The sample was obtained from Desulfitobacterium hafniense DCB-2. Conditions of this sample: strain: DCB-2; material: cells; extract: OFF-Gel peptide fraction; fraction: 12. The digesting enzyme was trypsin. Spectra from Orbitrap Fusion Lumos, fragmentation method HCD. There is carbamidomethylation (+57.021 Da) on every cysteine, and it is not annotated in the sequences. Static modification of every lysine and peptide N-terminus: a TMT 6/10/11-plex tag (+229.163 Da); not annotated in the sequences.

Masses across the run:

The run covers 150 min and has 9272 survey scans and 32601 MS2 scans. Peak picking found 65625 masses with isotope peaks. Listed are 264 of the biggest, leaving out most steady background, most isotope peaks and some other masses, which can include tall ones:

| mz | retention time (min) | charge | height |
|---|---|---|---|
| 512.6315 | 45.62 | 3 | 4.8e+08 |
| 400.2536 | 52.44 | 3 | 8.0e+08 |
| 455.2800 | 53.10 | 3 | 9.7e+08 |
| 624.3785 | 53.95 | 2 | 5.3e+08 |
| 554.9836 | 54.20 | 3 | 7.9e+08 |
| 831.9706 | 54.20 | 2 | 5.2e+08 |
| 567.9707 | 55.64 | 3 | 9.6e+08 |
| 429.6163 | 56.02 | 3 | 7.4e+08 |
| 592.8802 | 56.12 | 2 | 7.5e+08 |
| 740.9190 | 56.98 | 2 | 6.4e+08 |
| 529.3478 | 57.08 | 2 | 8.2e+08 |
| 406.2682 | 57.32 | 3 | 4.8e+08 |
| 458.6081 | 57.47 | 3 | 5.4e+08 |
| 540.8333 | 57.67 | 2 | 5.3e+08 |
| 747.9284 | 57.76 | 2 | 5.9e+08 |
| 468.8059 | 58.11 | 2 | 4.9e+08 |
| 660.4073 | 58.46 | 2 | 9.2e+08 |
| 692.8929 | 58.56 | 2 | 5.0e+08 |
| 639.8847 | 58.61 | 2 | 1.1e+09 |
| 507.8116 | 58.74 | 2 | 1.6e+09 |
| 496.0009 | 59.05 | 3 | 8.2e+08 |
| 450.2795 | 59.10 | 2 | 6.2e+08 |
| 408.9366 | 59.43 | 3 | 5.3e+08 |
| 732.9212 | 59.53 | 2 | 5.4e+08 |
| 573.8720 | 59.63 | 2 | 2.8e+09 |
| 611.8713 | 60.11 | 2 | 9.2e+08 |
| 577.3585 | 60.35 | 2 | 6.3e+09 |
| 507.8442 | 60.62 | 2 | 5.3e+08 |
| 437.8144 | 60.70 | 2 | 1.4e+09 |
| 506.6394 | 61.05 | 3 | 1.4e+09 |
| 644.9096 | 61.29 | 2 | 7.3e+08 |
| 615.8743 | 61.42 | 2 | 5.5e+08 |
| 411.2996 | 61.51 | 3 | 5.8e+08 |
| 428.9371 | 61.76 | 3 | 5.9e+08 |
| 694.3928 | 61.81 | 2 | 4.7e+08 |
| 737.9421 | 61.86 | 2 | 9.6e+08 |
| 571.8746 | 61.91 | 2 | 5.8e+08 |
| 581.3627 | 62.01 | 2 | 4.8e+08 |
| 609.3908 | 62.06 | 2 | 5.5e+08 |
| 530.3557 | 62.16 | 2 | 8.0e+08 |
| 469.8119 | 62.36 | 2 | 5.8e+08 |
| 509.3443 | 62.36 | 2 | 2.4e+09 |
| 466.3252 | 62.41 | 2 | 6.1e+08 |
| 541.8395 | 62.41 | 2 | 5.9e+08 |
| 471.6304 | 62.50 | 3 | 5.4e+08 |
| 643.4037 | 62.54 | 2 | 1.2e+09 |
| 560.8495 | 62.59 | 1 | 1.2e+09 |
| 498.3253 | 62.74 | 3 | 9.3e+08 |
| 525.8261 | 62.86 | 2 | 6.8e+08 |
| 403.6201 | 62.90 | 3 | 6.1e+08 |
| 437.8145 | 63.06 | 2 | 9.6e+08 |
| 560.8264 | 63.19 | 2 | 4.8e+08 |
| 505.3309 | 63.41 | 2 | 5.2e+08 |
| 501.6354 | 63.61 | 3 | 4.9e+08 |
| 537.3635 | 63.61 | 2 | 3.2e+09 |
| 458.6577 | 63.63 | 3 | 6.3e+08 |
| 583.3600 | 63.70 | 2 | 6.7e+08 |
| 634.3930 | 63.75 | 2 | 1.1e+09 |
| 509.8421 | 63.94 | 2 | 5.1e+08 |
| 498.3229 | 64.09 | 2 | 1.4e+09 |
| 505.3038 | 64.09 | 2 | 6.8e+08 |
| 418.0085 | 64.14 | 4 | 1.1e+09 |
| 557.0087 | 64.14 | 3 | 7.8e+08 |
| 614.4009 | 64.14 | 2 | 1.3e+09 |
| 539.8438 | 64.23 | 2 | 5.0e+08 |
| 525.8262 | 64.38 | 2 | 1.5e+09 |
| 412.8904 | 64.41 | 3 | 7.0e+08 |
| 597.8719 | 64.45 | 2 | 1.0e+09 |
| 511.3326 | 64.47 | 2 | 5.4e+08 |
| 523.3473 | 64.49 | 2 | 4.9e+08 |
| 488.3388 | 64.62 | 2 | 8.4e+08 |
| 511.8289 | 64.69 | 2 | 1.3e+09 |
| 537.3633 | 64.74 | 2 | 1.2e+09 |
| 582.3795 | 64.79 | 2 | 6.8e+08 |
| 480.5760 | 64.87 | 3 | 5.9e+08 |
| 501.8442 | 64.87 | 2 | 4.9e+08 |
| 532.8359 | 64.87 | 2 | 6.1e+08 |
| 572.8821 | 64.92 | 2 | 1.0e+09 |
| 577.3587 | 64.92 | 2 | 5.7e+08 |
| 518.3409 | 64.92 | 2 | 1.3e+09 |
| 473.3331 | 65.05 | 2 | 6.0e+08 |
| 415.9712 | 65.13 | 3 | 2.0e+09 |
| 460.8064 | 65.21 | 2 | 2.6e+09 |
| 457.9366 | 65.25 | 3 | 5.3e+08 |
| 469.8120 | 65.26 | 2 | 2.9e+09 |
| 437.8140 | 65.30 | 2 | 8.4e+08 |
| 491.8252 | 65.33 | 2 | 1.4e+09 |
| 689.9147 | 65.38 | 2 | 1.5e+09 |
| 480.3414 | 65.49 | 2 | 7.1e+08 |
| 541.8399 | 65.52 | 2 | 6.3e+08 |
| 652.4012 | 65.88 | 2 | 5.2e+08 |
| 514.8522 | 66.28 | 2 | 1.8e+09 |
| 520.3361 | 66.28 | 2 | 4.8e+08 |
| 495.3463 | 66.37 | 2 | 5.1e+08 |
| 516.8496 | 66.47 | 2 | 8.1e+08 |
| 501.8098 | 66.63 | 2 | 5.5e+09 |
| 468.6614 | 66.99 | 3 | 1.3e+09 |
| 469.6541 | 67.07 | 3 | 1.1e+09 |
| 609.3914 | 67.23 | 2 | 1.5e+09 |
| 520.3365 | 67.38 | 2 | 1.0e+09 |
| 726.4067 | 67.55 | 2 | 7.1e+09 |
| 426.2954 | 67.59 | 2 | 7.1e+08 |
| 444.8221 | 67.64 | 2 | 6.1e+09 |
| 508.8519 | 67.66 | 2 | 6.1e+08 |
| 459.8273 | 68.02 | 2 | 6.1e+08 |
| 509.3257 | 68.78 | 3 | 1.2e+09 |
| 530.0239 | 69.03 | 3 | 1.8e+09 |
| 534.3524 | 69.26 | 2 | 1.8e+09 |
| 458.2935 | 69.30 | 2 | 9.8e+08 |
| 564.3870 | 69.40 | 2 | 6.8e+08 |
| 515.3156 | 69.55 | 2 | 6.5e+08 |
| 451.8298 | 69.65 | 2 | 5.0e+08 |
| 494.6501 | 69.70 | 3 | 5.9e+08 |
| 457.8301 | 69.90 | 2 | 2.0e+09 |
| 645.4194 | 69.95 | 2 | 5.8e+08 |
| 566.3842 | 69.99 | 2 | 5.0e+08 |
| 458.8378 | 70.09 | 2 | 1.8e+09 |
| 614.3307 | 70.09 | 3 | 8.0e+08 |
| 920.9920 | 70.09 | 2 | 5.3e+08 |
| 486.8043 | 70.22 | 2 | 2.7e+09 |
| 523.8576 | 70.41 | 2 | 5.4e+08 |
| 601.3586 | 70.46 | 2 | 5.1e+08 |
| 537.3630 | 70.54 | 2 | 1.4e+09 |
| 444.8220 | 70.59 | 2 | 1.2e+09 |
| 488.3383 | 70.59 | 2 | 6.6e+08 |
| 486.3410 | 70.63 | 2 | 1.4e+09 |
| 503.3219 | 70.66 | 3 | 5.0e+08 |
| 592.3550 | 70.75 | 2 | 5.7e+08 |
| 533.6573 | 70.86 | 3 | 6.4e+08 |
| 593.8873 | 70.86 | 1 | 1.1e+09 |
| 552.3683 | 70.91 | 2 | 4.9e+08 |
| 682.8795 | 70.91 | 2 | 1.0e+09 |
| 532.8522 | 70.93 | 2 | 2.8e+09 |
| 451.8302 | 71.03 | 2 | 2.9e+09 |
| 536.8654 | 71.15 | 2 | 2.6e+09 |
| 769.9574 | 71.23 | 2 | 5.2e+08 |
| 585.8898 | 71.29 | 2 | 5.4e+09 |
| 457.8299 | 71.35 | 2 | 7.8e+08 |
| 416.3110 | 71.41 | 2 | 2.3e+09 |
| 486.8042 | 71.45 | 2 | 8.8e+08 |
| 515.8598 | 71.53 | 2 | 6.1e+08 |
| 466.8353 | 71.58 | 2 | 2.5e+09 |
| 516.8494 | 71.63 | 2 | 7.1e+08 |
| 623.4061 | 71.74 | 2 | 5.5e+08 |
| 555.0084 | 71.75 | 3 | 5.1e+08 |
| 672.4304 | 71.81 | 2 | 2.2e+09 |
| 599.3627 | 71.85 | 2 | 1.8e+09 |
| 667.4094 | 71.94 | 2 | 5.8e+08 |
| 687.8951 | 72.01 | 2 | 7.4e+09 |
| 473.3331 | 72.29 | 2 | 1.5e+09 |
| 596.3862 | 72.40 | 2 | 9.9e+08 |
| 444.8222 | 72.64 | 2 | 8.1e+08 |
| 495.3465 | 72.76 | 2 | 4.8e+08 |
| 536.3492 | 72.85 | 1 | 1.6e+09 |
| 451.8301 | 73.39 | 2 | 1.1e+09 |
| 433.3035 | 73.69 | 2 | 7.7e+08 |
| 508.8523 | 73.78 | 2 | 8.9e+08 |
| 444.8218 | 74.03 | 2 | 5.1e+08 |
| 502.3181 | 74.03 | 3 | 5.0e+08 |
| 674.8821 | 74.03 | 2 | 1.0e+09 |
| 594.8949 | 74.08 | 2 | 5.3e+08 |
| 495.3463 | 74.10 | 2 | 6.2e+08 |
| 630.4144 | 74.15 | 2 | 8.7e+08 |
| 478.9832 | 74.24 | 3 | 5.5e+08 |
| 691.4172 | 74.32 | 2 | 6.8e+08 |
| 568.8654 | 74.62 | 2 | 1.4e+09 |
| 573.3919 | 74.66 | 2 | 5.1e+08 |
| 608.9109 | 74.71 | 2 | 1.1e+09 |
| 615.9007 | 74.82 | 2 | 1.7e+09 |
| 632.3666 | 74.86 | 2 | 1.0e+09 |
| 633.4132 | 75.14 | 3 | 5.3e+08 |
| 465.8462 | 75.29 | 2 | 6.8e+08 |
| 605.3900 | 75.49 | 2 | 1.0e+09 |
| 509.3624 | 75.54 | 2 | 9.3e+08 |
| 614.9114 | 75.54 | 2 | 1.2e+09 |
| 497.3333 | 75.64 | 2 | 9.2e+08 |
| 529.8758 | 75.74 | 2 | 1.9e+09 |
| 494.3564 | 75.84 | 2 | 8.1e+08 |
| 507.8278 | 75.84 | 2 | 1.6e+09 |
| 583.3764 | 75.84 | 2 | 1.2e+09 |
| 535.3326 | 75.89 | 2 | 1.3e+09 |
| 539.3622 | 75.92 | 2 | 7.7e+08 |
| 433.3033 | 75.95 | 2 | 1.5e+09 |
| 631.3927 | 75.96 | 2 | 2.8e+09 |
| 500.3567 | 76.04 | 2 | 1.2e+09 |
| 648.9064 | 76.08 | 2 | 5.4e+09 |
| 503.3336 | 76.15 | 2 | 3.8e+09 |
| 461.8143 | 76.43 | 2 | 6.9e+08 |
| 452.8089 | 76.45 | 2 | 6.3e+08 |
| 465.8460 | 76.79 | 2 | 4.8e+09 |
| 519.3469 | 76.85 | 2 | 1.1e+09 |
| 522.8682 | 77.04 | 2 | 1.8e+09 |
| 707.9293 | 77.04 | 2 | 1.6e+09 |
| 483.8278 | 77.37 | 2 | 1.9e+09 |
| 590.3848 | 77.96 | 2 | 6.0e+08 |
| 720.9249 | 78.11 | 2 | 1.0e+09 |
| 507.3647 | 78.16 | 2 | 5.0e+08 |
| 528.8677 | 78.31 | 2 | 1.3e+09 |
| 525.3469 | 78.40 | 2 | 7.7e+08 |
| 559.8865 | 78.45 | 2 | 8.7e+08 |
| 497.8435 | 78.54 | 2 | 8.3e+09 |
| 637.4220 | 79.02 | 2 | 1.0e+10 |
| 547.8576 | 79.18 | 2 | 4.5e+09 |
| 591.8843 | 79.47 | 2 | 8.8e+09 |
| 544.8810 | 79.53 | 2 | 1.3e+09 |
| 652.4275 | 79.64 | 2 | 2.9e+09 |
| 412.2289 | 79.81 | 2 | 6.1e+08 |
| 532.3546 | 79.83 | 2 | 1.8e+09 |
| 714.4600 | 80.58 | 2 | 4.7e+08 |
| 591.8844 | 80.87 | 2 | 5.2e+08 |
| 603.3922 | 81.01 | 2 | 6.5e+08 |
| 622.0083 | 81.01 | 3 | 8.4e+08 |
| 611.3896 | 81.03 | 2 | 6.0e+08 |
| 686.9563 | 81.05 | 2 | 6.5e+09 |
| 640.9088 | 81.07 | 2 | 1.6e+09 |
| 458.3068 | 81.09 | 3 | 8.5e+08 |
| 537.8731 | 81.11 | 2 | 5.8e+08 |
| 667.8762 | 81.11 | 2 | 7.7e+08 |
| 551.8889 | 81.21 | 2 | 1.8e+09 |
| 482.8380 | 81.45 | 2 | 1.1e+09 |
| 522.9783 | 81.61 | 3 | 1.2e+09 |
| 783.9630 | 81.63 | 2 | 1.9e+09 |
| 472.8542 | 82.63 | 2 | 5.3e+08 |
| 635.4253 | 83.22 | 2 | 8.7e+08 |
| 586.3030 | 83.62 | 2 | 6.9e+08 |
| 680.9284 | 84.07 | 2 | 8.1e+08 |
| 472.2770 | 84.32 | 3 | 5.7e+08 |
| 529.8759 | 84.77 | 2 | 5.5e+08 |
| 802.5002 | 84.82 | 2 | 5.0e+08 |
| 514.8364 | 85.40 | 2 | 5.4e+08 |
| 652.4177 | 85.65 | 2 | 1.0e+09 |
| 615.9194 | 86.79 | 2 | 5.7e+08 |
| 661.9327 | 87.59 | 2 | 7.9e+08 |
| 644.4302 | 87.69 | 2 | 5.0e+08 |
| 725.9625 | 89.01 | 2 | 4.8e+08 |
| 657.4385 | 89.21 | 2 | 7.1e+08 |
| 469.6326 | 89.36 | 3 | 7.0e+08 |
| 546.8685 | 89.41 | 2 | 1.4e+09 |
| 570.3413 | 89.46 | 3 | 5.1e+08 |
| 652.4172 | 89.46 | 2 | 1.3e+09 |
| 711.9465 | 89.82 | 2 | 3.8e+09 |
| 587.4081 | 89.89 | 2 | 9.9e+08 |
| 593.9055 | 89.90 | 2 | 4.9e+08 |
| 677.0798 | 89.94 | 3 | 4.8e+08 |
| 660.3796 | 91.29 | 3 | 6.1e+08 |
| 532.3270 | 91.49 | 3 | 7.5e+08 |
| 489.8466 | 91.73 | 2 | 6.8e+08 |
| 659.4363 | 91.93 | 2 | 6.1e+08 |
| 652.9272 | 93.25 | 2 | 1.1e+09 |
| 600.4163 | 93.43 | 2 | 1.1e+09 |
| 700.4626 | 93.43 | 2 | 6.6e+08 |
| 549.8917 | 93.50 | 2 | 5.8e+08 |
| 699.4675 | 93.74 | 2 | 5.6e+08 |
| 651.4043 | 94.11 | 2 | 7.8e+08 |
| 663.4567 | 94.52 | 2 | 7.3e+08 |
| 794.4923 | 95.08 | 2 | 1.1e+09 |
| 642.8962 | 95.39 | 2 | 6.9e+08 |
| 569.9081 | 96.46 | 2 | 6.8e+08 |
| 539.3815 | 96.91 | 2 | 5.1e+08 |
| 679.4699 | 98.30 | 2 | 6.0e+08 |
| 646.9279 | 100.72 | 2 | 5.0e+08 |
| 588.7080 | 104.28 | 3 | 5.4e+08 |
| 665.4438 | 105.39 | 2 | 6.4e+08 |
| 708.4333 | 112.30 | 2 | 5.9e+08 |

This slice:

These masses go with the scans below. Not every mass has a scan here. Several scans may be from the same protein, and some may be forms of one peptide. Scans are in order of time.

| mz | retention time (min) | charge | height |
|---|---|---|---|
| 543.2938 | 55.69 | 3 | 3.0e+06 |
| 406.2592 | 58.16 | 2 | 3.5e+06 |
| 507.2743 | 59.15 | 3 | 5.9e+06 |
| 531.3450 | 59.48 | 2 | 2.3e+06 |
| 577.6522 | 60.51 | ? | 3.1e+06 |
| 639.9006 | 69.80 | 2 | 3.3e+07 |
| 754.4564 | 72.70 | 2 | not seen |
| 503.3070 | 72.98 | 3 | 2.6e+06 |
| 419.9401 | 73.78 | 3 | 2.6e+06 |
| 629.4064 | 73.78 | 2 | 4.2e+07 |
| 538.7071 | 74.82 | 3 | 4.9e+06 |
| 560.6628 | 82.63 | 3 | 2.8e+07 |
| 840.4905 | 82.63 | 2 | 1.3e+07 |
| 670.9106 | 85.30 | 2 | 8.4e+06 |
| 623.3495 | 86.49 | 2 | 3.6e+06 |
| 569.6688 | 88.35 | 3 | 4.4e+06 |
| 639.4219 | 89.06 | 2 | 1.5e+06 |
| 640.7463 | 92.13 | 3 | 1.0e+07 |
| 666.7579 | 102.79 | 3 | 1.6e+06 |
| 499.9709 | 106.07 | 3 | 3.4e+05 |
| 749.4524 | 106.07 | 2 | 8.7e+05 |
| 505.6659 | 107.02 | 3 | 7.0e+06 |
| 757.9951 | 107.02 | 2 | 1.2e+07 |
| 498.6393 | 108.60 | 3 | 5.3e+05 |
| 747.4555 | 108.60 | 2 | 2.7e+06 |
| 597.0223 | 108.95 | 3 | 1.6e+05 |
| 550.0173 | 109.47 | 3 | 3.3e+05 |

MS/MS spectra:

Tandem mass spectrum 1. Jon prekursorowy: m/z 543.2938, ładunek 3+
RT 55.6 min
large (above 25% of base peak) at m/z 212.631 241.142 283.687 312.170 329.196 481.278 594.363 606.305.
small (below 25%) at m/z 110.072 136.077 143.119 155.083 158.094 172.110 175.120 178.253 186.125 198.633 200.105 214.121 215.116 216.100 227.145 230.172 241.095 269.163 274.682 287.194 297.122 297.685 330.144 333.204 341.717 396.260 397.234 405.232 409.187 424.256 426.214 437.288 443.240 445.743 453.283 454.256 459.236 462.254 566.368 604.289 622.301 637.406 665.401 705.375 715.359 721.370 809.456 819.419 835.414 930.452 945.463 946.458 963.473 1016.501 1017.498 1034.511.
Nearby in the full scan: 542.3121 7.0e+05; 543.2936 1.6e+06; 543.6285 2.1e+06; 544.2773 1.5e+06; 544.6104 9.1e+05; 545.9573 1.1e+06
Proposed peptide: unknown

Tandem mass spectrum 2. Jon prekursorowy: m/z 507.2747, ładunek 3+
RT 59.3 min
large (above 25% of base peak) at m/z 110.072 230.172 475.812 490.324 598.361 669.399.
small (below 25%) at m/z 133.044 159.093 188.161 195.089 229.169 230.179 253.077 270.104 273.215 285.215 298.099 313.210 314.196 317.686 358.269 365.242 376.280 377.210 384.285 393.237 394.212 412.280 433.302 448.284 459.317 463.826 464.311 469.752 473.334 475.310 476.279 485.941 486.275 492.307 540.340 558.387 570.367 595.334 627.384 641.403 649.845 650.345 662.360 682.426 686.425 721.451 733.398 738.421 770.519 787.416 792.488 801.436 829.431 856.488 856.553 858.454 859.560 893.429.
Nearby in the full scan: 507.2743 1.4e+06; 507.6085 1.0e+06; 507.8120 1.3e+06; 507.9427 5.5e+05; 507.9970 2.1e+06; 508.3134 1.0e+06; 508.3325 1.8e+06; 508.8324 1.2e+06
Proposed peptide: M[Oxidation]VWACHGGK
Certainty: almost certain
From: Formate dehydrogenase (Dhaf_1509, B8FP36)
Annotated peaks:
- 110.07: immonium H
- 133.04: immonium C(cam)
- 159.09: immonium W
- 195.09: internal HG
- 230.17: cleaved tag
- 270.10: internal CH-CO
- 298.10: internal CH
- 314.20: y4^2+
- 358.27: y1-H2O
- 376.28: y1
- 377.21: b1
- 394.21: y5^2+
- 412.28: b2-CH4SO
- 433.30: y2
- 448.28: a2
- 476.28: b2
- 485.94: parent-CH4SO^3+
- 490.32: y3
- 598.36: b3-CH4SO
- 627.38: y4
- 662.36: b3
- 669.40: b4-CH4SO
- 733.40: b4
- 787.42: y5
- 829.43: b5-CH4SO
- 858.45: y6
- 893.43: b5

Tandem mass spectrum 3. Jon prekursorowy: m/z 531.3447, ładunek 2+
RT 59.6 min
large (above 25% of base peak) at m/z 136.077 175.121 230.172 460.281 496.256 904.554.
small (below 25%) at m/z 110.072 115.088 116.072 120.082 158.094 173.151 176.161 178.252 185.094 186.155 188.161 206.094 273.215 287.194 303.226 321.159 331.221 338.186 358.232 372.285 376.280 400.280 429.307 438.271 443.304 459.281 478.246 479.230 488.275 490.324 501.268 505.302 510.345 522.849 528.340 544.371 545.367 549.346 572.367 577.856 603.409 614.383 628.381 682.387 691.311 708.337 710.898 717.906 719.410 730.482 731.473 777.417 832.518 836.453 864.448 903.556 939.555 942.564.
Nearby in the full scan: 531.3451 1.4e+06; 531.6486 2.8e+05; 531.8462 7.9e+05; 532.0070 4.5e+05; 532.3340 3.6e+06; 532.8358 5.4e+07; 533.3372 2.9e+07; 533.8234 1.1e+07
Proposed peptide: none found

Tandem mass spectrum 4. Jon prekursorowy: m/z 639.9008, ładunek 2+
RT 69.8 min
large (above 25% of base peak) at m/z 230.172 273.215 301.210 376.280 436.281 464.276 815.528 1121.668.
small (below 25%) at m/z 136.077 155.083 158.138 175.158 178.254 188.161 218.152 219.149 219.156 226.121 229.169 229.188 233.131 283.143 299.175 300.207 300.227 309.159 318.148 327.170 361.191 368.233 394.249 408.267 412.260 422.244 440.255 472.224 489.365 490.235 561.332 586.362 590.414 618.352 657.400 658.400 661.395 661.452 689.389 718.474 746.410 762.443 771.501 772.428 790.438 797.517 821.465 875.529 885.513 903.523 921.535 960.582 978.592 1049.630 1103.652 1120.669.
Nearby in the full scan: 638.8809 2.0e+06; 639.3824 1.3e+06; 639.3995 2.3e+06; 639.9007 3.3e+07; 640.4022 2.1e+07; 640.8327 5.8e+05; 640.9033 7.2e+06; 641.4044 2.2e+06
Proposed peptide: AYPGATIK
Certainty: almost certain
From: NADH:flavin oxidoreductase/NADH oxidase (Dhaf_1659, B8FPP1)
Annotated peaks:
- 136.08: immonium Y
- 155.08: internal PG
- 226.12: internal PGA
- 230.17: cleaved tag
- 273.22: a1
- 301.21: b1
- 318.15: internal YPG
- 327.17: internal PGAT
- 376.28: y1
- 408.27: y6^2+
- 436.28: a2
- 440.26: internal PGATI
- 464.28: b2
- 489.37: y2
- 561.33: b3
- 590.41: y3
- 618.35: b4
- 661.40: a5
- 661.45: y4
- 689.39: b5
- 718.47: y5
- 762.44: a6
- 772.43: b6-H2O
- 790.44: b6
- 797.52: y6-H2O
- 815.53: y6
- 875.53: a7
- 885.51: b7-H2O
- 903.52: b7
- 960.58: y7-H2O
- 978.59: y7

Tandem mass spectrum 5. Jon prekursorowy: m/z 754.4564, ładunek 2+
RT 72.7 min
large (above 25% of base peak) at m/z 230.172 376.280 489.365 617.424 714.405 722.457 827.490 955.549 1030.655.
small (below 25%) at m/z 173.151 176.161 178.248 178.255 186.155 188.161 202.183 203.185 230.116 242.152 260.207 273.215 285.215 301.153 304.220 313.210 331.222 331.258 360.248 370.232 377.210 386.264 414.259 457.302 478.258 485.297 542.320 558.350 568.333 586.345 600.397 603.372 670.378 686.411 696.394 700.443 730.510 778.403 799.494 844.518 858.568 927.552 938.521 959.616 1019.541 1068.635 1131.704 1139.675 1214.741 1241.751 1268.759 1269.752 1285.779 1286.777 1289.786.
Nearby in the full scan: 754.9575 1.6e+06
Proposed peptide: M[Oxidation]TATQIQLK
Certainty: almost certain
From: Flagellar M-ring protein (Dhaf_4150, B8FTR6)
Annotated peaks:
- 230.17: cleaved tag
- 301.15: internal ATQ
- 376.28: y1
- 377.21: b1
- 414.26: b2-CH4SO
- 478.26: b2
- 485.30: b3-CH4SO
- 489.37: y2
- 586.35: b4-CH4SO
- 600.40: y3-NH3
- 617.42: y3
- 714.41: b5-CH4SO
- 722.46: parent-CH4SO^2+
- 730.51: y4
- 778.40: b5
- 827.49: b6-CH4SO
- 858.57: y5
- 955.55: b7-CH4SO
- 959.62: y6
- 1019.54: b7
- 1030.66: y7
- 1068.64: b8-CH4SO
- 1131.70: y8

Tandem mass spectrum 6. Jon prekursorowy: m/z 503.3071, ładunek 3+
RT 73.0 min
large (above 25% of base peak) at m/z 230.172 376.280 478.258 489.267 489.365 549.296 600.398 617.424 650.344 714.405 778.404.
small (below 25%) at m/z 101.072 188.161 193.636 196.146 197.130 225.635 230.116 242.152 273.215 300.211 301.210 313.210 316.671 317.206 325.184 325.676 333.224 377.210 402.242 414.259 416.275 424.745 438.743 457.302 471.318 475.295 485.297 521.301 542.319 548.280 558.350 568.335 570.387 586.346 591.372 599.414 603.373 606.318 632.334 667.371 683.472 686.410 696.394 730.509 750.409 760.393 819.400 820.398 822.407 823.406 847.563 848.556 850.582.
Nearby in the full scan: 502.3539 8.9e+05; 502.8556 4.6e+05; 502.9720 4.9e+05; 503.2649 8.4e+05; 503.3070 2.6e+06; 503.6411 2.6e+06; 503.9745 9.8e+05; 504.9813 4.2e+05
The same neutral mass as scan 5, at another charge and at about the same time. Shared peaks include scan 5's b1, b2, b5, y1, y2, y3 and y4.
Proposed peptide: M[Oxidation]TATQIQLK
Certainty: almost certain
From: Flagellar M-ring protein (Dhaf_4150, B8FTR6)
Annotated peaks:
- 101.07: immonium Q
- 230.12: internal TQ
- 230.17: cleaved tag
- 242.15: internal QI
- 376.28: y1
- 377.21: b1
- 414.26: b2-CH4SO
- 478.26: b2
- 485.30: b3-CH4SO
- 489.37: y2
- 521.30: a3
- 549.30: b3
- 586.35: b4-CH4SO
- 599.41: y3-H2O
- 600.40: y3-NH3
- 617.42: y3
- 632.33: b4-H2O
- 650.34: b4
- 714.41: b5-CH4SO
- 730.51: y4
- 750.41: a5
- 760.39: b5-H2O
- 778.40: b5

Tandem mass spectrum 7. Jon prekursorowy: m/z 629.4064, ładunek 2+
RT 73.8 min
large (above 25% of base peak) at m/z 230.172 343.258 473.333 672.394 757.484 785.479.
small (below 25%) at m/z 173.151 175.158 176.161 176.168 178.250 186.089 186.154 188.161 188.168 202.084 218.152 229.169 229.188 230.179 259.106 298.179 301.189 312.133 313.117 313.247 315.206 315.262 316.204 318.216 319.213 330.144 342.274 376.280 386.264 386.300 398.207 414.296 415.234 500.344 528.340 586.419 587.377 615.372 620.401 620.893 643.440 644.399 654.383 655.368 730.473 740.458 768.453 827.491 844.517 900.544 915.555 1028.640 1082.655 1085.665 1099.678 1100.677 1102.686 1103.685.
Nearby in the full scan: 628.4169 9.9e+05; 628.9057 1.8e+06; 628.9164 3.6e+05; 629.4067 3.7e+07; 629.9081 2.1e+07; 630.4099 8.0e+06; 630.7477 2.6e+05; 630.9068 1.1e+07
Proposed peptide: LANSGLPK
Certainty: almost certain
From: Flagellar M-ring protein (Dhaf_4150, B8FTR6)
Annotated peaks:
- 186.09: internal AN
- 202.08: internal NS
- 230.17: cleaved tag
- 259.11: internal NSG
- 315.26: a1
- 330.14: internal ANSG
- 343.26: b1
- 376.28: y1
- 386.30: a2
- 414.30: b2
- 473.33: y2
- 500.34: a3
- 528.34: b3
- 586.42: y3
- 587.38: a4
- 615.37: b4
- 620.40: parent-H2O^2+
- 620.89: parent-NH3^2+
- 643.44: y4
- 644.40: a5
- 654.38: b5-H2O
- 655.37: b5-NH3
- 672.39: b5
- 730.47: y5
- 757.48: a6
- 768.45: b6-NH3
- 785.48: b6
- 827.49: y6-NH3
- 844.52: y6
- 915.56: y7

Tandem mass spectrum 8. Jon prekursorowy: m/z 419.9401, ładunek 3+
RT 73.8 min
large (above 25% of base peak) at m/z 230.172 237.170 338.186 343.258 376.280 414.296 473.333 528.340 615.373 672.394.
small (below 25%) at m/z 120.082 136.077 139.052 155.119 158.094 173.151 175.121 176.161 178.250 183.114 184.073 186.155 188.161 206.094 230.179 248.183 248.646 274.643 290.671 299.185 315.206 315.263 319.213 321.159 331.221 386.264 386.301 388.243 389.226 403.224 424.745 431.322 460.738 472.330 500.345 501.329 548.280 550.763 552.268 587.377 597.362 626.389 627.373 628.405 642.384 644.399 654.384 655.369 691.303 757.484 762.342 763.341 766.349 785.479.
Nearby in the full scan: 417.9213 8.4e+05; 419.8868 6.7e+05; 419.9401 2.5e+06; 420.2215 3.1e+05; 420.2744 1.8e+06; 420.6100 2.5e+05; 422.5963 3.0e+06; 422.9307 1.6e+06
The same neutral mass as scan 7, at another charge and at about the same time. Shared peaks include that scan's b1, b2, b3, b4, b5, b6, y1 and y2.
Proposed peptide: LANSGLPK
Certainty: almost certain
From: Flagellar M-ring protein (Dhaf_4150, B8FTR6)
Annotated peaks:
- 230.17: cleaved tag
- 237.17: y2^2+
- 315.26: a1
- 343.26: b1
- 376.28: y1
- 386.30: a2
- 414.30: b2
- 473.33: y2
- 500.35: a3
- 528.34: b3
- 587.38: a4
- 597.36: b4-H2O
- 615.37: b4
- 644.40: a5
- 654.38: b5-H2O
- 655.37: b5-NH3
- 672.39: b5
- 757.48: a6
- 785.48: b6

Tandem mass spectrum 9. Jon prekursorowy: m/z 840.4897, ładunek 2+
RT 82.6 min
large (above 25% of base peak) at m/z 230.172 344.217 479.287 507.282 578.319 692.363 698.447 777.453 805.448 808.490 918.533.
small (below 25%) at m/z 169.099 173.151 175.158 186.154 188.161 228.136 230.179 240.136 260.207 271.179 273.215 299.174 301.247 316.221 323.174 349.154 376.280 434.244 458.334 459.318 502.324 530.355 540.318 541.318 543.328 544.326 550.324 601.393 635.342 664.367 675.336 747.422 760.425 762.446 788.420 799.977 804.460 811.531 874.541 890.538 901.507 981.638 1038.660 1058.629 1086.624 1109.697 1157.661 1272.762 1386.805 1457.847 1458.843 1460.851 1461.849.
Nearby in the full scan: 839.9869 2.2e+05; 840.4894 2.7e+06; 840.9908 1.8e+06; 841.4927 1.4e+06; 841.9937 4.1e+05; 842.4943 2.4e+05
Proposed peptide: NYAGGIIPAAM[Oxidation]K
Certainty: almost certain
From: Formate dehydrogenase (Dhaf_1509, B8FP36)
Annotated peaks:
- 169.10: internal PA
- 228.14: internal GGI
- 230.17: cleaved tag
- 240.14: internal PAA
- 299.17: internal AGGI
- 316.22: a1
- 344.22: b1
- 349.15: internal YAGG
- 376.28: y1
- 459.32: y2-CH4SO
- 479.29: a2
- 507.28: b2
- 530.36: y3-CH4SO
- 550.32: a3
- 578.32: b3
- 601.39: y4-CH4SO
- 635.34: b4
- 664.37: a5
- 675.34: b5-NH3
- 692.36: b5
- 698.45: y5-CH4SO
- 762.45: y5
- 777.45: a6
- 788.42: b6-NH3
- 805.45: b6
- 808.49: parent-CH4SO^2+
- 811.53: y6-CH4SO
- 890.54: a7
- 901.51: b7-NH3
- 918.53: b7
- 981.64: y8-CH4SO
- 1038.66: y9-CH4SO
- 1058.63: a9
- 1086.62: b9
- 1109.70: y10-CH4SO
- 1157.66: b10
- 1272.76: y11-CH4SO

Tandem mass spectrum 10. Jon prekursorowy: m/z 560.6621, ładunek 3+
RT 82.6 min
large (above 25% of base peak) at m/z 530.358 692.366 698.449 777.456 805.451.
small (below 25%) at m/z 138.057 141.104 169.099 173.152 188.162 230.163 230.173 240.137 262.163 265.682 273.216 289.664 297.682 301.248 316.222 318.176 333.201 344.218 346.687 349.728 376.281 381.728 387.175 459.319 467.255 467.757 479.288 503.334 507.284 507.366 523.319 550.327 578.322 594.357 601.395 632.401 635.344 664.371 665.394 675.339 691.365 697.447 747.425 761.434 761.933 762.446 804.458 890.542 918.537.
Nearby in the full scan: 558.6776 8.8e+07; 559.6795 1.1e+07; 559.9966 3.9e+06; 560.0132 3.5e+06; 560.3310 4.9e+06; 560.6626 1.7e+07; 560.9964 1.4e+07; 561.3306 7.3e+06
The same neutral mass as scan 9, in a different charge state and at about the same time. The peaks in common include scan 9's b2, b3, b4, b5, b6, b7, y1 and y5.
Proposed peptide: NYAGGIIPAAM[Oxidation]K
Certainty: almost certain
From: Formate dehydrogenase (Dhaf_1509, B8FP36)
Annotated peaks:
- 141.10: internal PA-CO
- 169.10: internal PA
- 230.16: y2-CH4SO^2+
- 230.17: cleaved tag
- 240.14: internal PAA
- 262.16: y2^2+
- 265.68: y3-CH4SO^2+
- 297.68: y3^2+
- 316.22: a1
- 333.20: y4^2+
- 344.22: b1
- 349.73: y5-CH4SO^2+
- 376.28: y1
- 381.73: y5^2+
- 387.18: internal PAAM[Oxidation]
- 459.32: y2-CH4SO
- 479.29: a2
- 507.28: b2
- 523.32: y2
- 530.36: y3-CH4SO
- 550.33: a3
- 578.32: b3
- 594.36: y3
- 601.40: y4-CH4SO
- 635.34: b4
- 664.37: a5
- 665.39: y4
- 675.34: b5-NH3
- 692.37: b5
- 698.45: y5-CH4SO
- 762.45: y5
- 777.46: a6
- 805.45: b6
- 890.54: a7
- 918.54: b7

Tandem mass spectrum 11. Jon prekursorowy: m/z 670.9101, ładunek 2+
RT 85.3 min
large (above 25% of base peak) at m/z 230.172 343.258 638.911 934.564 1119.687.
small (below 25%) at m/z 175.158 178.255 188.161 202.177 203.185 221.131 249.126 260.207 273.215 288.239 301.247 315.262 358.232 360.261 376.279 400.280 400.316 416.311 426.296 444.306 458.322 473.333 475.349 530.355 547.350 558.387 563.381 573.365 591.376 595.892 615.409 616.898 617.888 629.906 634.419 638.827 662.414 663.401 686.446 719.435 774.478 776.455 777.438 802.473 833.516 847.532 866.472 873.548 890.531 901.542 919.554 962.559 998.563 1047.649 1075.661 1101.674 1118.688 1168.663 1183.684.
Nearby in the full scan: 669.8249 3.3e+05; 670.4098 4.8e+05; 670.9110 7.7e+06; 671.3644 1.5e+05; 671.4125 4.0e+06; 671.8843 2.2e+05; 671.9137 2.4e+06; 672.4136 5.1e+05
Proposed peptide: LTFAGM[Oxidation]VK
Certainty: almost certain
From: NADH:flavin oxidoreductase/NADH oxidase (Dhaf_1659, B8FPP1)
Annotated peaks:
- 230.17: cleaved tag
- 315.26: a1
- 343.26: b1
- 376.28: y1
- 416.31: a2
- 426.30: b2-H2O
- 444.31: b2
- 458.32: y2-NH3
- 475.35: y2
- 558.39: y3-CH4SO
- 563.38: a3
- 573.37: b3-H2O
- 591.38: b3
- 615.41: y4-CH4SO
- 634.42: a4
- 638.91: parent-CH4SO^2+
- 662.41: b4
- 686.45: y5-CH4SO
- 719.44: b5
- 802.47: b6-CH4SO
- 833.52: y6-CH4SO
- 866.47: b6
- 901.54: b7-CH4SO
- 934.56: y7-CH4SO
- 998.56: y7

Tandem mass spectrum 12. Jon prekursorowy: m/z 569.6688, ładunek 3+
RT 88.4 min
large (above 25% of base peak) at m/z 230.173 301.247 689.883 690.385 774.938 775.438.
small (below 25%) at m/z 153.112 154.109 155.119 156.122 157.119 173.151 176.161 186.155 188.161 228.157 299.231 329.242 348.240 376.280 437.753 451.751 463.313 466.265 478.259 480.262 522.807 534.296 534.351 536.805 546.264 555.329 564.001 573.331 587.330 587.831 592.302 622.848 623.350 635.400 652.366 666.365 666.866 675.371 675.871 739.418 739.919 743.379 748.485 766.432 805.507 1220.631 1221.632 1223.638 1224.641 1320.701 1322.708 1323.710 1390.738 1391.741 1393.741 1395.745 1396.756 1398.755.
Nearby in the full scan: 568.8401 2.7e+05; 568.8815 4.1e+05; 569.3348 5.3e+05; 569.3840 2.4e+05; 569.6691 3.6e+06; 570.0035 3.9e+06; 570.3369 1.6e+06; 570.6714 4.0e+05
Proposed peptide: not identified

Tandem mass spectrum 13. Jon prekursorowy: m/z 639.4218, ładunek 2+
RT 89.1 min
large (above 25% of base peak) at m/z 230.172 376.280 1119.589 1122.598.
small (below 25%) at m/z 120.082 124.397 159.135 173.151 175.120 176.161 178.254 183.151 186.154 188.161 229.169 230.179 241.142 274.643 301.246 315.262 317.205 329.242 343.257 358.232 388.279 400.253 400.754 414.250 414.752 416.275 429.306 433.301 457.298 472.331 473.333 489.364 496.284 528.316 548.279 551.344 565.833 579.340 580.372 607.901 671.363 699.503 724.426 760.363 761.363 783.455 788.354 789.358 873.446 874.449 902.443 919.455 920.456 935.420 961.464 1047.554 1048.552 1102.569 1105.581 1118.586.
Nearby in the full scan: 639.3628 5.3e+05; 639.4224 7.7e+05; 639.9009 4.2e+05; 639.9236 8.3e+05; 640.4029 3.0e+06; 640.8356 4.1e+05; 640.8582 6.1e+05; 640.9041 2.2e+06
Proposed peptide: SVYPILK
Certainty: highly likely
From: Creatininase (Dhaf_2052, B8FRV1)
Annotated peaks:
- 230.17: cleaved tag
- 317.21: b1
- 376.28: y1
- 388.28: a2
- 416.28: b2
- 489.36: y2
- 551.34: a3
- 579.34: b3
- 699.50: y4

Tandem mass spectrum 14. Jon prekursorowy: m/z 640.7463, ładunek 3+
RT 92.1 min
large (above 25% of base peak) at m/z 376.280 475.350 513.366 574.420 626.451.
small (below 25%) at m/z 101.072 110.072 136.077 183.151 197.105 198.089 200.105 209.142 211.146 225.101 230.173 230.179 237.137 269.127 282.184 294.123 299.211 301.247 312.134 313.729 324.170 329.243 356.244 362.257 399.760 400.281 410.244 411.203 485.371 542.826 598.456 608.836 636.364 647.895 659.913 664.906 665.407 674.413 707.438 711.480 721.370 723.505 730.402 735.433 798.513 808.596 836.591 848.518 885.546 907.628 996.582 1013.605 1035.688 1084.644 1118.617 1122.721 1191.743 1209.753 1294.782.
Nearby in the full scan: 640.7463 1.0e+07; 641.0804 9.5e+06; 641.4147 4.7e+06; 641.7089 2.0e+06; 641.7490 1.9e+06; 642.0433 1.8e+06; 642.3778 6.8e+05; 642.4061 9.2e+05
Proposed peptide: VALIPIAQSSHVVK
Certainty: almost certain
From: SAF domain protein (Dhaf_3274, B8G2E2)
Annotated peaks:
- 101.07: immonium Q
- 110.07: immonium H
- 183.15: internal IP-CO
- 197.11: internal SH-CO
- 200.11: internal AQ
- 209.14: internal HV-CO
- 211.15: internal IP
- 225.10: internal SH
- 230.17: cleaved tag
- 237.14: internal HV
- 282.18: internal PIA
- 294.12: internal SSH-H2O
- 301.25: a1
- 312.13: internal SSH
- 324.17: internal SHV
- 329.24: b1
- 356.24: y4^2+
- 376.28: y1
- 399.76: y5^2+
- 400.28: b2
- 410.24: internal PIAQ
- 411.20: internal SSHV
- 475.35: y2
- 485.37: a3
- 513.37: b3
- 542.83: y8^2+
- 574.42: y3
- 598.46: a4
- 626.45: b4
- 647.90: y10^2+
- 664.91: b11-H2O^2+
- 665.41: b11-H2O^2+ 13C
- 711.48: y4
- 723.51: b5
- 798.51: y5
- 808.60: a6
- 836.59: b6
- 885.55: y6
- 907.63: b7
- 996.58: y7-NH3
- 1013.61: y7
- 1035.69: b8
- 1084.64: y8
- 1122.72: b9
- 1191.74: b10-H2O
- 1209.75: b10
- 1294.78: y10

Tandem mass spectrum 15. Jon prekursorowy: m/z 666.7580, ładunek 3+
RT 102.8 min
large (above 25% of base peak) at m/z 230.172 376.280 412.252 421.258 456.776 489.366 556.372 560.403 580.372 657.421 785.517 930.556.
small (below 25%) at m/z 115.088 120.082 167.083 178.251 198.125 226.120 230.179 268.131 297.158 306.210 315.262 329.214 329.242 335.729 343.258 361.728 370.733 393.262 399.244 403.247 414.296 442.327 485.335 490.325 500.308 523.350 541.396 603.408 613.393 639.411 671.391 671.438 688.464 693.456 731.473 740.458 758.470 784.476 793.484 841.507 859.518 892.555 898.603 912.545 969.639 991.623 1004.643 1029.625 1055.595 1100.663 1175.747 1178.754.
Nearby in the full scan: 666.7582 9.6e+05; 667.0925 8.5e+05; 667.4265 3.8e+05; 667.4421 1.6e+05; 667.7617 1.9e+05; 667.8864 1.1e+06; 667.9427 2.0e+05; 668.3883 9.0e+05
Proposed peptide: LAAATTTAVALPQALK
Certainty: almost certain
From: Formate dehydrogenase (Dhaf_1509, B8FP36)
Annotated peaks:
- 198.13: internal PQ-CO
- 226.12: internal PQ
- 230.17: cleaved tag
- 297.16: internal PQA
- 315.26: a1
- 343.26: b1
- 376.28: y1
- 393.26: y5^2+
- 414.30: b2
- 485.34: b3
- 489.37: y2
- 556.37: b4
- 560.40: y3
- 639.41: b5-H2O
- 657.42: b5
- 671.44: y4-NH3
- 688.46: y4
- 740.46: b6-H2O
- 758.47: b6
- 784.48: y14-NH3^2+
- 785.52: y5
- 841.51: b7-H2O
- 859.52: b7
- 898.60: y6
- 912.55: b8-H2O
- 930.56: b8
- 969.64: y7
- 1029.63: b9
- 1100.66: b10

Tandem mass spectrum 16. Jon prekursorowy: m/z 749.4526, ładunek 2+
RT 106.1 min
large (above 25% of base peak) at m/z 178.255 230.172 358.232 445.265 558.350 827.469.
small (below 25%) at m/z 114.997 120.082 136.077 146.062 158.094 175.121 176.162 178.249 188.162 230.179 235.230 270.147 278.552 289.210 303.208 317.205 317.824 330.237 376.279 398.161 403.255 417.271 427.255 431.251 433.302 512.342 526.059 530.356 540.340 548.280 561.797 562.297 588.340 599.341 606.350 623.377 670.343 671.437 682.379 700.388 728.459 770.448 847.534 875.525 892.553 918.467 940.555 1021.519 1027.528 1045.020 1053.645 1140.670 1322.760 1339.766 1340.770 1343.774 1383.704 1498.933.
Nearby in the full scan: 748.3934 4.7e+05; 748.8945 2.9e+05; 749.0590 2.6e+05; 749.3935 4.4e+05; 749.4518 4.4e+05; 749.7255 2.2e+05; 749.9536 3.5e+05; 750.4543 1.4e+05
Proposed peptide: QSILGFW[Trp->Kynurenin]GK
Certainty: highly likely
From: Flagellar M-ring protein (Dhaf_4150, B8FTR6)
Annotated peaks:
- 120.08: immonium F
- 230.17: cleaved tag
- 330.24: a1
- 358.23: b1
- 376.28: y1
- 417.27: a2
- 427.26: b2-H2O
- 433.30: y2
- 445.27: b2
- 530.36: a3
- 540.34: b3-H2O
- 558.35: b3
- 606.35: y3-NH3
- 623.38: y3
- 671.44: b4
- 728.46: b5
- 770.45: y4
- 827.47: y5
- 847.53: a6
- 875.53: b6
- 940.56: y6
- 1053.65: y7
- 1140.67: y8

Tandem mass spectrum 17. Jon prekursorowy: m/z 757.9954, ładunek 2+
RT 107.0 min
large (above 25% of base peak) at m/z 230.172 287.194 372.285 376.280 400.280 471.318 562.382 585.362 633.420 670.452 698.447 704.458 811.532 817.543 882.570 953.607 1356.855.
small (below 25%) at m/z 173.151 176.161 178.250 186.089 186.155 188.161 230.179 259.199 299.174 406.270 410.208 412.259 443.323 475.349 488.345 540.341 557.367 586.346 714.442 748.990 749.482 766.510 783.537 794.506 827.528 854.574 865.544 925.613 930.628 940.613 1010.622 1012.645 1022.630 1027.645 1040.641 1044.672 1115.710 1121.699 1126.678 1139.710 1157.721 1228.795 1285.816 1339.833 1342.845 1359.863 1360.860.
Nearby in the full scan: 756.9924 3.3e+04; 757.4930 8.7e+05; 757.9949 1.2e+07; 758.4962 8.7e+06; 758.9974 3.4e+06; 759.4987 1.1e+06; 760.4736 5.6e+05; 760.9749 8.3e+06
Proposed peptide: GIANLLAASVK
Certainty: almost certain
From: Flagellar M-ring protein (Dhaf_4150, B8FTR6)
Annotated peaks:
- 186.09: internal AN
- 230.17: cleaved tag
- 259.20: a1
- 287.19: b1
- 299.17: internal IAN
- 372.29: a2
- 376.28: y1
- 400.28: b2
- 412.26: internal IANL
- 443.32: a3
- 471.32: b3
- 475.35: y2
- 557.37: a4
- 562.38: y3
- 585.36: b4
- 633.42: y4
- 670.45: a5
- 698.45: b5
- 704.46: y5
- 748.99: parent-H2O^2+
- 749.48: parent-NH3^2+
- 783.54: a6
- 794.51: b6-NH3
- 811.53: b6
- 817.54: y6
- 854.57: a7
- 865.54: b7-NH3
- 882.57: b7
- 925.61: a8
- 930.63: y7
- 953.61: b8
- 1012.65: a9
- 1022.63: b9-H2O
- 1027.65: y8-NH3
- 1040.64: b9
- 1044.67: y8
- 1115.71: y9
- 1121.70: b10-H2O
- 1139.71: b10
- 1228.80: y10

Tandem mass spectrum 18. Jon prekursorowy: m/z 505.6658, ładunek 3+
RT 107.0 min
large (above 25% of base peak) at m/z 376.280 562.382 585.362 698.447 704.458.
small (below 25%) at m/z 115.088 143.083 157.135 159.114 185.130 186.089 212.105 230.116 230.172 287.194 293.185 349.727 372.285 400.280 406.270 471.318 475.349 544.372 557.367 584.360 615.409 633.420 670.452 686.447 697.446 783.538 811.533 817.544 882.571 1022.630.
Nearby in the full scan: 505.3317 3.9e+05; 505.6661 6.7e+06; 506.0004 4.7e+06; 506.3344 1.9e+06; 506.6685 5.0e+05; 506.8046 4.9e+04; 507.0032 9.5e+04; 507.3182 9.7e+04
The same neutral mass as scan 17, in a different charge state and at about the same time. Recurring here: scan 17's b6, b7, y1, y2, y3, y4, y5 and y6.
Proposed peptide: GIANLLAASVK
Certainty: almost certain
From: Flagellar M-ring protein (Dhaf_4150, B8FTR6)
Annotated peaks:
- 115.09: internal AA-CO
- 143.08: internal AA
- 157.14: internal IA-CO
- 185.13: internal IA
- 186.09: internal AN
- 212.11: internal AAS-H2O
- 230.12: internal AAS
- 230.17: cleaved tag
- 287.19: b1
- 372.29: a2
- 376.28: y1
- 400.28: b2
- 471.32: b3
- 475.35: y2
- 544.37: y3-H2O
- 557.37: a4
- 562.38: y3
- 585.36: b4
- 615.41: y4-H2O
- 633.42: y4
- 670.45: a5
- 686.45: y5-H2O
- 698.45: b5
- 704.46: y5
- 783.54: a6
- 811.53: b6
- 817.54: y6
- 882.57: b7
- 1022.63: b9-H2O

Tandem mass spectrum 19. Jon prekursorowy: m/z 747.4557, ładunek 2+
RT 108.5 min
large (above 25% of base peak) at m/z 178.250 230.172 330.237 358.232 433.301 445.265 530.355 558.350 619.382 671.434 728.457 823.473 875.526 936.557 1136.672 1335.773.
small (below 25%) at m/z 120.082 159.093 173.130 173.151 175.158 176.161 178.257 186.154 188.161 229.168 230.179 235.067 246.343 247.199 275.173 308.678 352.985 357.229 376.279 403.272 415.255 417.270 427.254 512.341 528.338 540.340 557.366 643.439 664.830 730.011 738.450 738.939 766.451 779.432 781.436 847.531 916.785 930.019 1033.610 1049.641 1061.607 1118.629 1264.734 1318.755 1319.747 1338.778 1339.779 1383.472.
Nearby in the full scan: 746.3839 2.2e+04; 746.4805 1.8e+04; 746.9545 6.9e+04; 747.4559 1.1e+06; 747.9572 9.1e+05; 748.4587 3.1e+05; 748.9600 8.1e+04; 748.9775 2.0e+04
Compared with scan 16, this peptide measures about 3.99 Da lighter. The peaks in common include scan 16's b1, b2, b3, b4, b5, b6, y1 and y2. Moved by the same mass: scan 16's y3 to 619.38, y4 to 766.45, y5 to 823.47, y6 to 936.56, y7 to 1049.64.
Proposed peptide: QSILGFWGK
Certainty: almost certain
From: Flagellar M-ring protein (Dhaf_4150, B8FTR6)
Annotated peaks:
- 120.08: immonium F
- 159.09: immonium W
- 230.17: cleaved tag
- 330.24: a1
- 358.23: b1
- 376.28: y1
- 417.27: a2
- 427.25: b2-H2O
- 433.30: y2
- 445.27: b2
- 530.36: a3
- 540.34: b3-H2O
- 558.35: b3
- 619.38: y3
- 643.44: a4
- 671.43: b4
- 728.46: b5
- 738.45: parent-H2O^2+
- 738.94: parent-NH3^2+
- 766.45: y4
- 823.47: y5
- 847.53: a6
- 875.53: b6
- 936.56: y6
- 1033.61: a7
- 1049.64: y7
- 1061.61: b7
- 1118.63: b8
- 1136.67: y8

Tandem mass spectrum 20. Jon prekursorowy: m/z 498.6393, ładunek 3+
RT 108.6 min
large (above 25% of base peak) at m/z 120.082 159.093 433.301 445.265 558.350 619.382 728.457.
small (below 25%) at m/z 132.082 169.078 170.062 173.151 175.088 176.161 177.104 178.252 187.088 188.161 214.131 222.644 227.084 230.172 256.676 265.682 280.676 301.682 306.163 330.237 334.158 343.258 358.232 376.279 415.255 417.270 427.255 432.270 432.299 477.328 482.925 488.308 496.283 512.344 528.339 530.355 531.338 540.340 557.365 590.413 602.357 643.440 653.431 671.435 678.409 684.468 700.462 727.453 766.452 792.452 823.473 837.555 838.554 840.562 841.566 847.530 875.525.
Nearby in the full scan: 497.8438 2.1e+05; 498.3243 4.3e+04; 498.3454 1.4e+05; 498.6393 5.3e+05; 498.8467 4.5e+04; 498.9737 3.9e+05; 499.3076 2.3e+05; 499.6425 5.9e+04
The same neutral mass as scan 19, in a different charge state and at about the same time. Recurring here: that scan's b4, b5, b6, y1, y2, y3, y4 and y5.
Proposed peptide: QSILGFWGK
Certainty: almost certain
From: Flagellar M-ring protein (Dhaf_4150, B8FTR6)
Annotated peaks:
- 120.08: immonium F
- 159.09: immonium W
- 230.17: cleaved tag
- 301.68: y3-NH3^2+
- 306.16: internal FW-CO
- 330.24: a1
- 334.16: internal FW
- 358.23: b1
- 376.28: y1
- 417.27: a2
- 427.26: b2-H2O
- 433.30: y2
- 445.27: b2
- 530.36: a3
- 540.34: b3-H2O
- 558.35: b3
- 602.36: y3-NH3
- 619.38: y3
- 643.44: a4
- 671.44: b4
- 700.46: a5
- 728.46: b5
- 766.45: y4
- 823.47: y5
- 847.53: a6
- 875.53: b6
Probable co-eluting peptide: TTVFNLLTK/3 at m/z 498.99, with b2 432.27, y2 477.33, b3 531.34, y3 590.41, b4 678.41, b5 792.45

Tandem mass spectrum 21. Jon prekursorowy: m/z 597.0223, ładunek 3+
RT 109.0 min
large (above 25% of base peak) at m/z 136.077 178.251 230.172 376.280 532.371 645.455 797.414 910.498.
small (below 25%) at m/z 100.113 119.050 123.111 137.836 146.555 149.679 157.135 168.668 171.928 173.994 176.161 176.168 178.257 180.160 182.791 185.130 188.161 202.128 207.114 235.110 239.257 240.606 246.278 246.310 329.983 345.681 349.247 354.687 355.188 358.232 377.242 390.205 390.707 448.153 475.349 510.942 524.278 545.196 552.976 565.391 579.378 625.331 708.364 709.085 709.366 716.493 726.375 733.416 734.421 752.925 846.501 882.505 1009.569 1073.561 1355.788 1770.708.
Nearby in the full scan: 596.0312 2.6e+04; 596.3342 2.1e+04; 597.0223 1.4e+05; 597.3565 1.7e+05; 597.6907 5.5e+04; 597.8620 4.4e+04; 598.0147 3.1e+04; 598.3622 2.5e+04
Proposed peptide: FM[Oxidation]TTALYALGVK
Certainty: almost certain
From: NADH:flavin oxidoreductase/NADH oxidase (Dhaf_1659, B8FPP1)
Annotated peaks:
- 136.08: immonium Y
- 157.14: internal AL-CO
- 185.13: internal AL
- 207.11: internal YA-CO
- 230.17: cleaved tag
- 235.11: internal YA
- 349.25: a1
- 376.28: y1
- 377.24: b1
- 475.35: y2
- 524.28: b2
- 532.37: y3
- 625.33: b3
- 645.46: y4
- 708.36: b4-H2O
- 716.49: y5
- 726.38: b4
- 733.42: b5-CH4SO
- 797.41: b5
- 846.50: b6-CH4SO
- 882.51: a6
- 910.50: b6
- 1009.57: b7-CH4SO
- 1073.56: b7

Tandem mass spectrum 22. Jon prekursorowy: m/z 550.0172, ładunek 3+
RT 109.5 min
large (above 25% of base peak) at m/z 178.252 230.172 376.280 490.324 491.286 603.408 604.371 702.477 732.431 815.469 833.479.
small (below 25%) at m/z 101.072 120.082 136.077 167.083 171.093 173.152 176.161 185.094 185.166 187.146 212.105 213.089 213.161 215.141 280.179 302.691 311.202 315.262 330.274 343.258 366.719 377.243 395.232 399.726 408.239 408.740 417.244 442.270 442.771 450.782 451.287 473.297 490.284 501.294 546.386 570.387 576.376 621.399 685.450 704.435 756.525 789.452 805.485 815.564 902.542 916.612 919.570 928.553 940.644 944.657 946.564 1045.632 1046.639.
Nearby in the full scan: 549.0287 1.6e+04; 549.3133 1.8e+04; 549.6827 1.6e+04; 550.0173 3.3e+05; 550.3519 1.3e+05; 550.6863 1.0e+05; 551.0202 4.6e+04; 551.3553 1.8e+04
Proposed peptide: FNLQTIVLNK
Certainty: almost certain
From: histidine kinase (Dhaf_1666, B8FPP8)
Annotated peaks:
- 101.07: immonium Q
- 120.08: immonium F
- 185.17: internal IV-CO
- 187.15: internal TI-CO
- 213.16: internal IV
- 215.14: internal TI
- 230.17: cleaved tag
- 376.28: y1
- 377.24: b1
- 442.27: internal QTIV
- 473.30: y2-NH3
- 490.32: y2
- 491.29: b2
- 576.38: a3
- 603.41: y3
- 604.37: b3
- 685.45: y4-NH3
- 702.48: y4
- 704.44: a4
- 732.43: b4
- 805.49: a5
- 815.47: b5-H2O
- 815.56: y5
- 833.48: b5
- 916.61: y6
- 928.55: b6-H2O
- 946.56: b6
- 1045.63: b7

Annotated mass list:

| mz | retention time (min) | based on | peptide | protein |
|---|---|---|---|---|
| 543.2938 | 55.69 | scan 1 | no label | - |
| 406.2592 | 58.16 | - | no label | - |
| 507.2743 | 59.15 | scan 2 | M[Oxidation]VWACHGGK | Formate dehydrogenase (B8FP36) |
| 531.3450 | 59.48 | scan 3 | no label | - |
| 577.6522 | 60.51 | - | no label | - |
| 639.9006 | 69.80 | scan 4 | AYPGATIK | NADH:flavin oxidoreductase/NADH oxidase (B8FPP1) |
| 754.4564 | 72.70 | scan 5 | M[Oxidation]TATQIQLK | Flagellar M-ring protein (B8FTR6) |
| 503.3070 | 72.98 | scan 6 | M[Oxidation]TATQIQLK | Flagellar M-ring protein (B8FTR6) |
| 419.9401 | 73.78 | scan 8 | LANSGLPK | Flagellar M-ring protein (B8FTR6) |
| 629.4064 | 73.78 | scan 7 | LANSGLPK | Flagellar M-ring protein (B8FTR6) |
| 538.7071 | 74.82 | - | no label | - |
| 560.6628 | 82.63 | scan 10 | NYAGGIIPAAM[Oxidation]K | Formate dehydrogenase (B8FP36) |
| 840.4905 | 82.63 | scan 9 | NYAGGIIPAAM[Oxidation]K | Formate dehydrogenase (B8FP36) |
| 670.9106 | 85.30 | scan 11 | LTFAGM[Oxidation]VK | NADH:flavin oxidoreductase/NADH oxidase (B8FPP1) |
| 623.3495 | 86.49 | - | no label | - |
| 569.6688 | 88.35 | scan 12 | no label | - |
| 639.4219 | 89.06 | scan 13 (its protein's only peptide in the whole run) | SVYPILK | Creatininase (B8FRV1) (rests on one peptide) |
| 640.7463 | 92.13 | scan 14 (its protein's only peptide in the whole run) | VALIPIAQSSHVVK | SAF domain protein (B8G2E2) (rests on one peptide) |
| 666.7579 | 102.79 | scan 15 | LAAATTTAVALPQALK | Formate dehydrogenase (B8FP36) |
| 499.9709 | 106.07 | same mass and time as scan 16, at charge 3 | QSILGFW[Trp->Kynurenin]GK | Flagellar M-ring protein (B8FTR6) |
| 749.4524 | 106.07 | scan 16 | QSILGFW[Trp->Kynurenin]GK | Flagellar M-ring protein (B8FTR6) |
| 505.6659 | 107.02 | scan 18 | GIANLLAASVK | Flagellar M-ring protein (B8FTR6) |
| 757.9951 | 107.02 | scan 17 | GIANLLAASVK | Flagellar M-ring protein (B8FTR6) |
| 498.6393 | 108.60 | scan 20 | QSILGFWGK | Flagellar M-ring protein (B8FTR6) |
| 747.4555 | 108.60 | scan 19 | QSILGFWGK | Flagellar M-ring protein (B8FTR6) |
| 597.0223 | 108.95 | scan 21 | FM[Oxidation]TTALYALGVK | NADH:flavin oxidoreductase/NADH oxidase (B8FPP1) |
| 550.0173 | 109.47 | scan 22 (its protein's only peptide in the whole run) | FNLQTIVLNK | histidine kinase (B8FPP8) (rests on one peptide) |

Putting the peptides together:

- Scans 2, 9, 10 and 15: 3 peptides of Formate dehydrogenase (Dhaf_1509, B8FP36). These scans cover residues 12-27, 141-149 and 204-215 of its 732 residues.
- Scans 4, 11 and 21: 3 peptides of NADH:flavin oxidoreductase/NADH oxidase (Dhaf_1659, B8FPP1). These scans cover residues 528-535 and 658-677 of its 748 residues.
- Scans 5, 6, 7, 8, 16, 17, 18, 19 and 20: 4 peptides of Flagellar M-ring protein (Dhaf_4150, B8FTR6). These scans cover residues 10-18, 99-106, 193-203 and 233-241 of its 537 residues.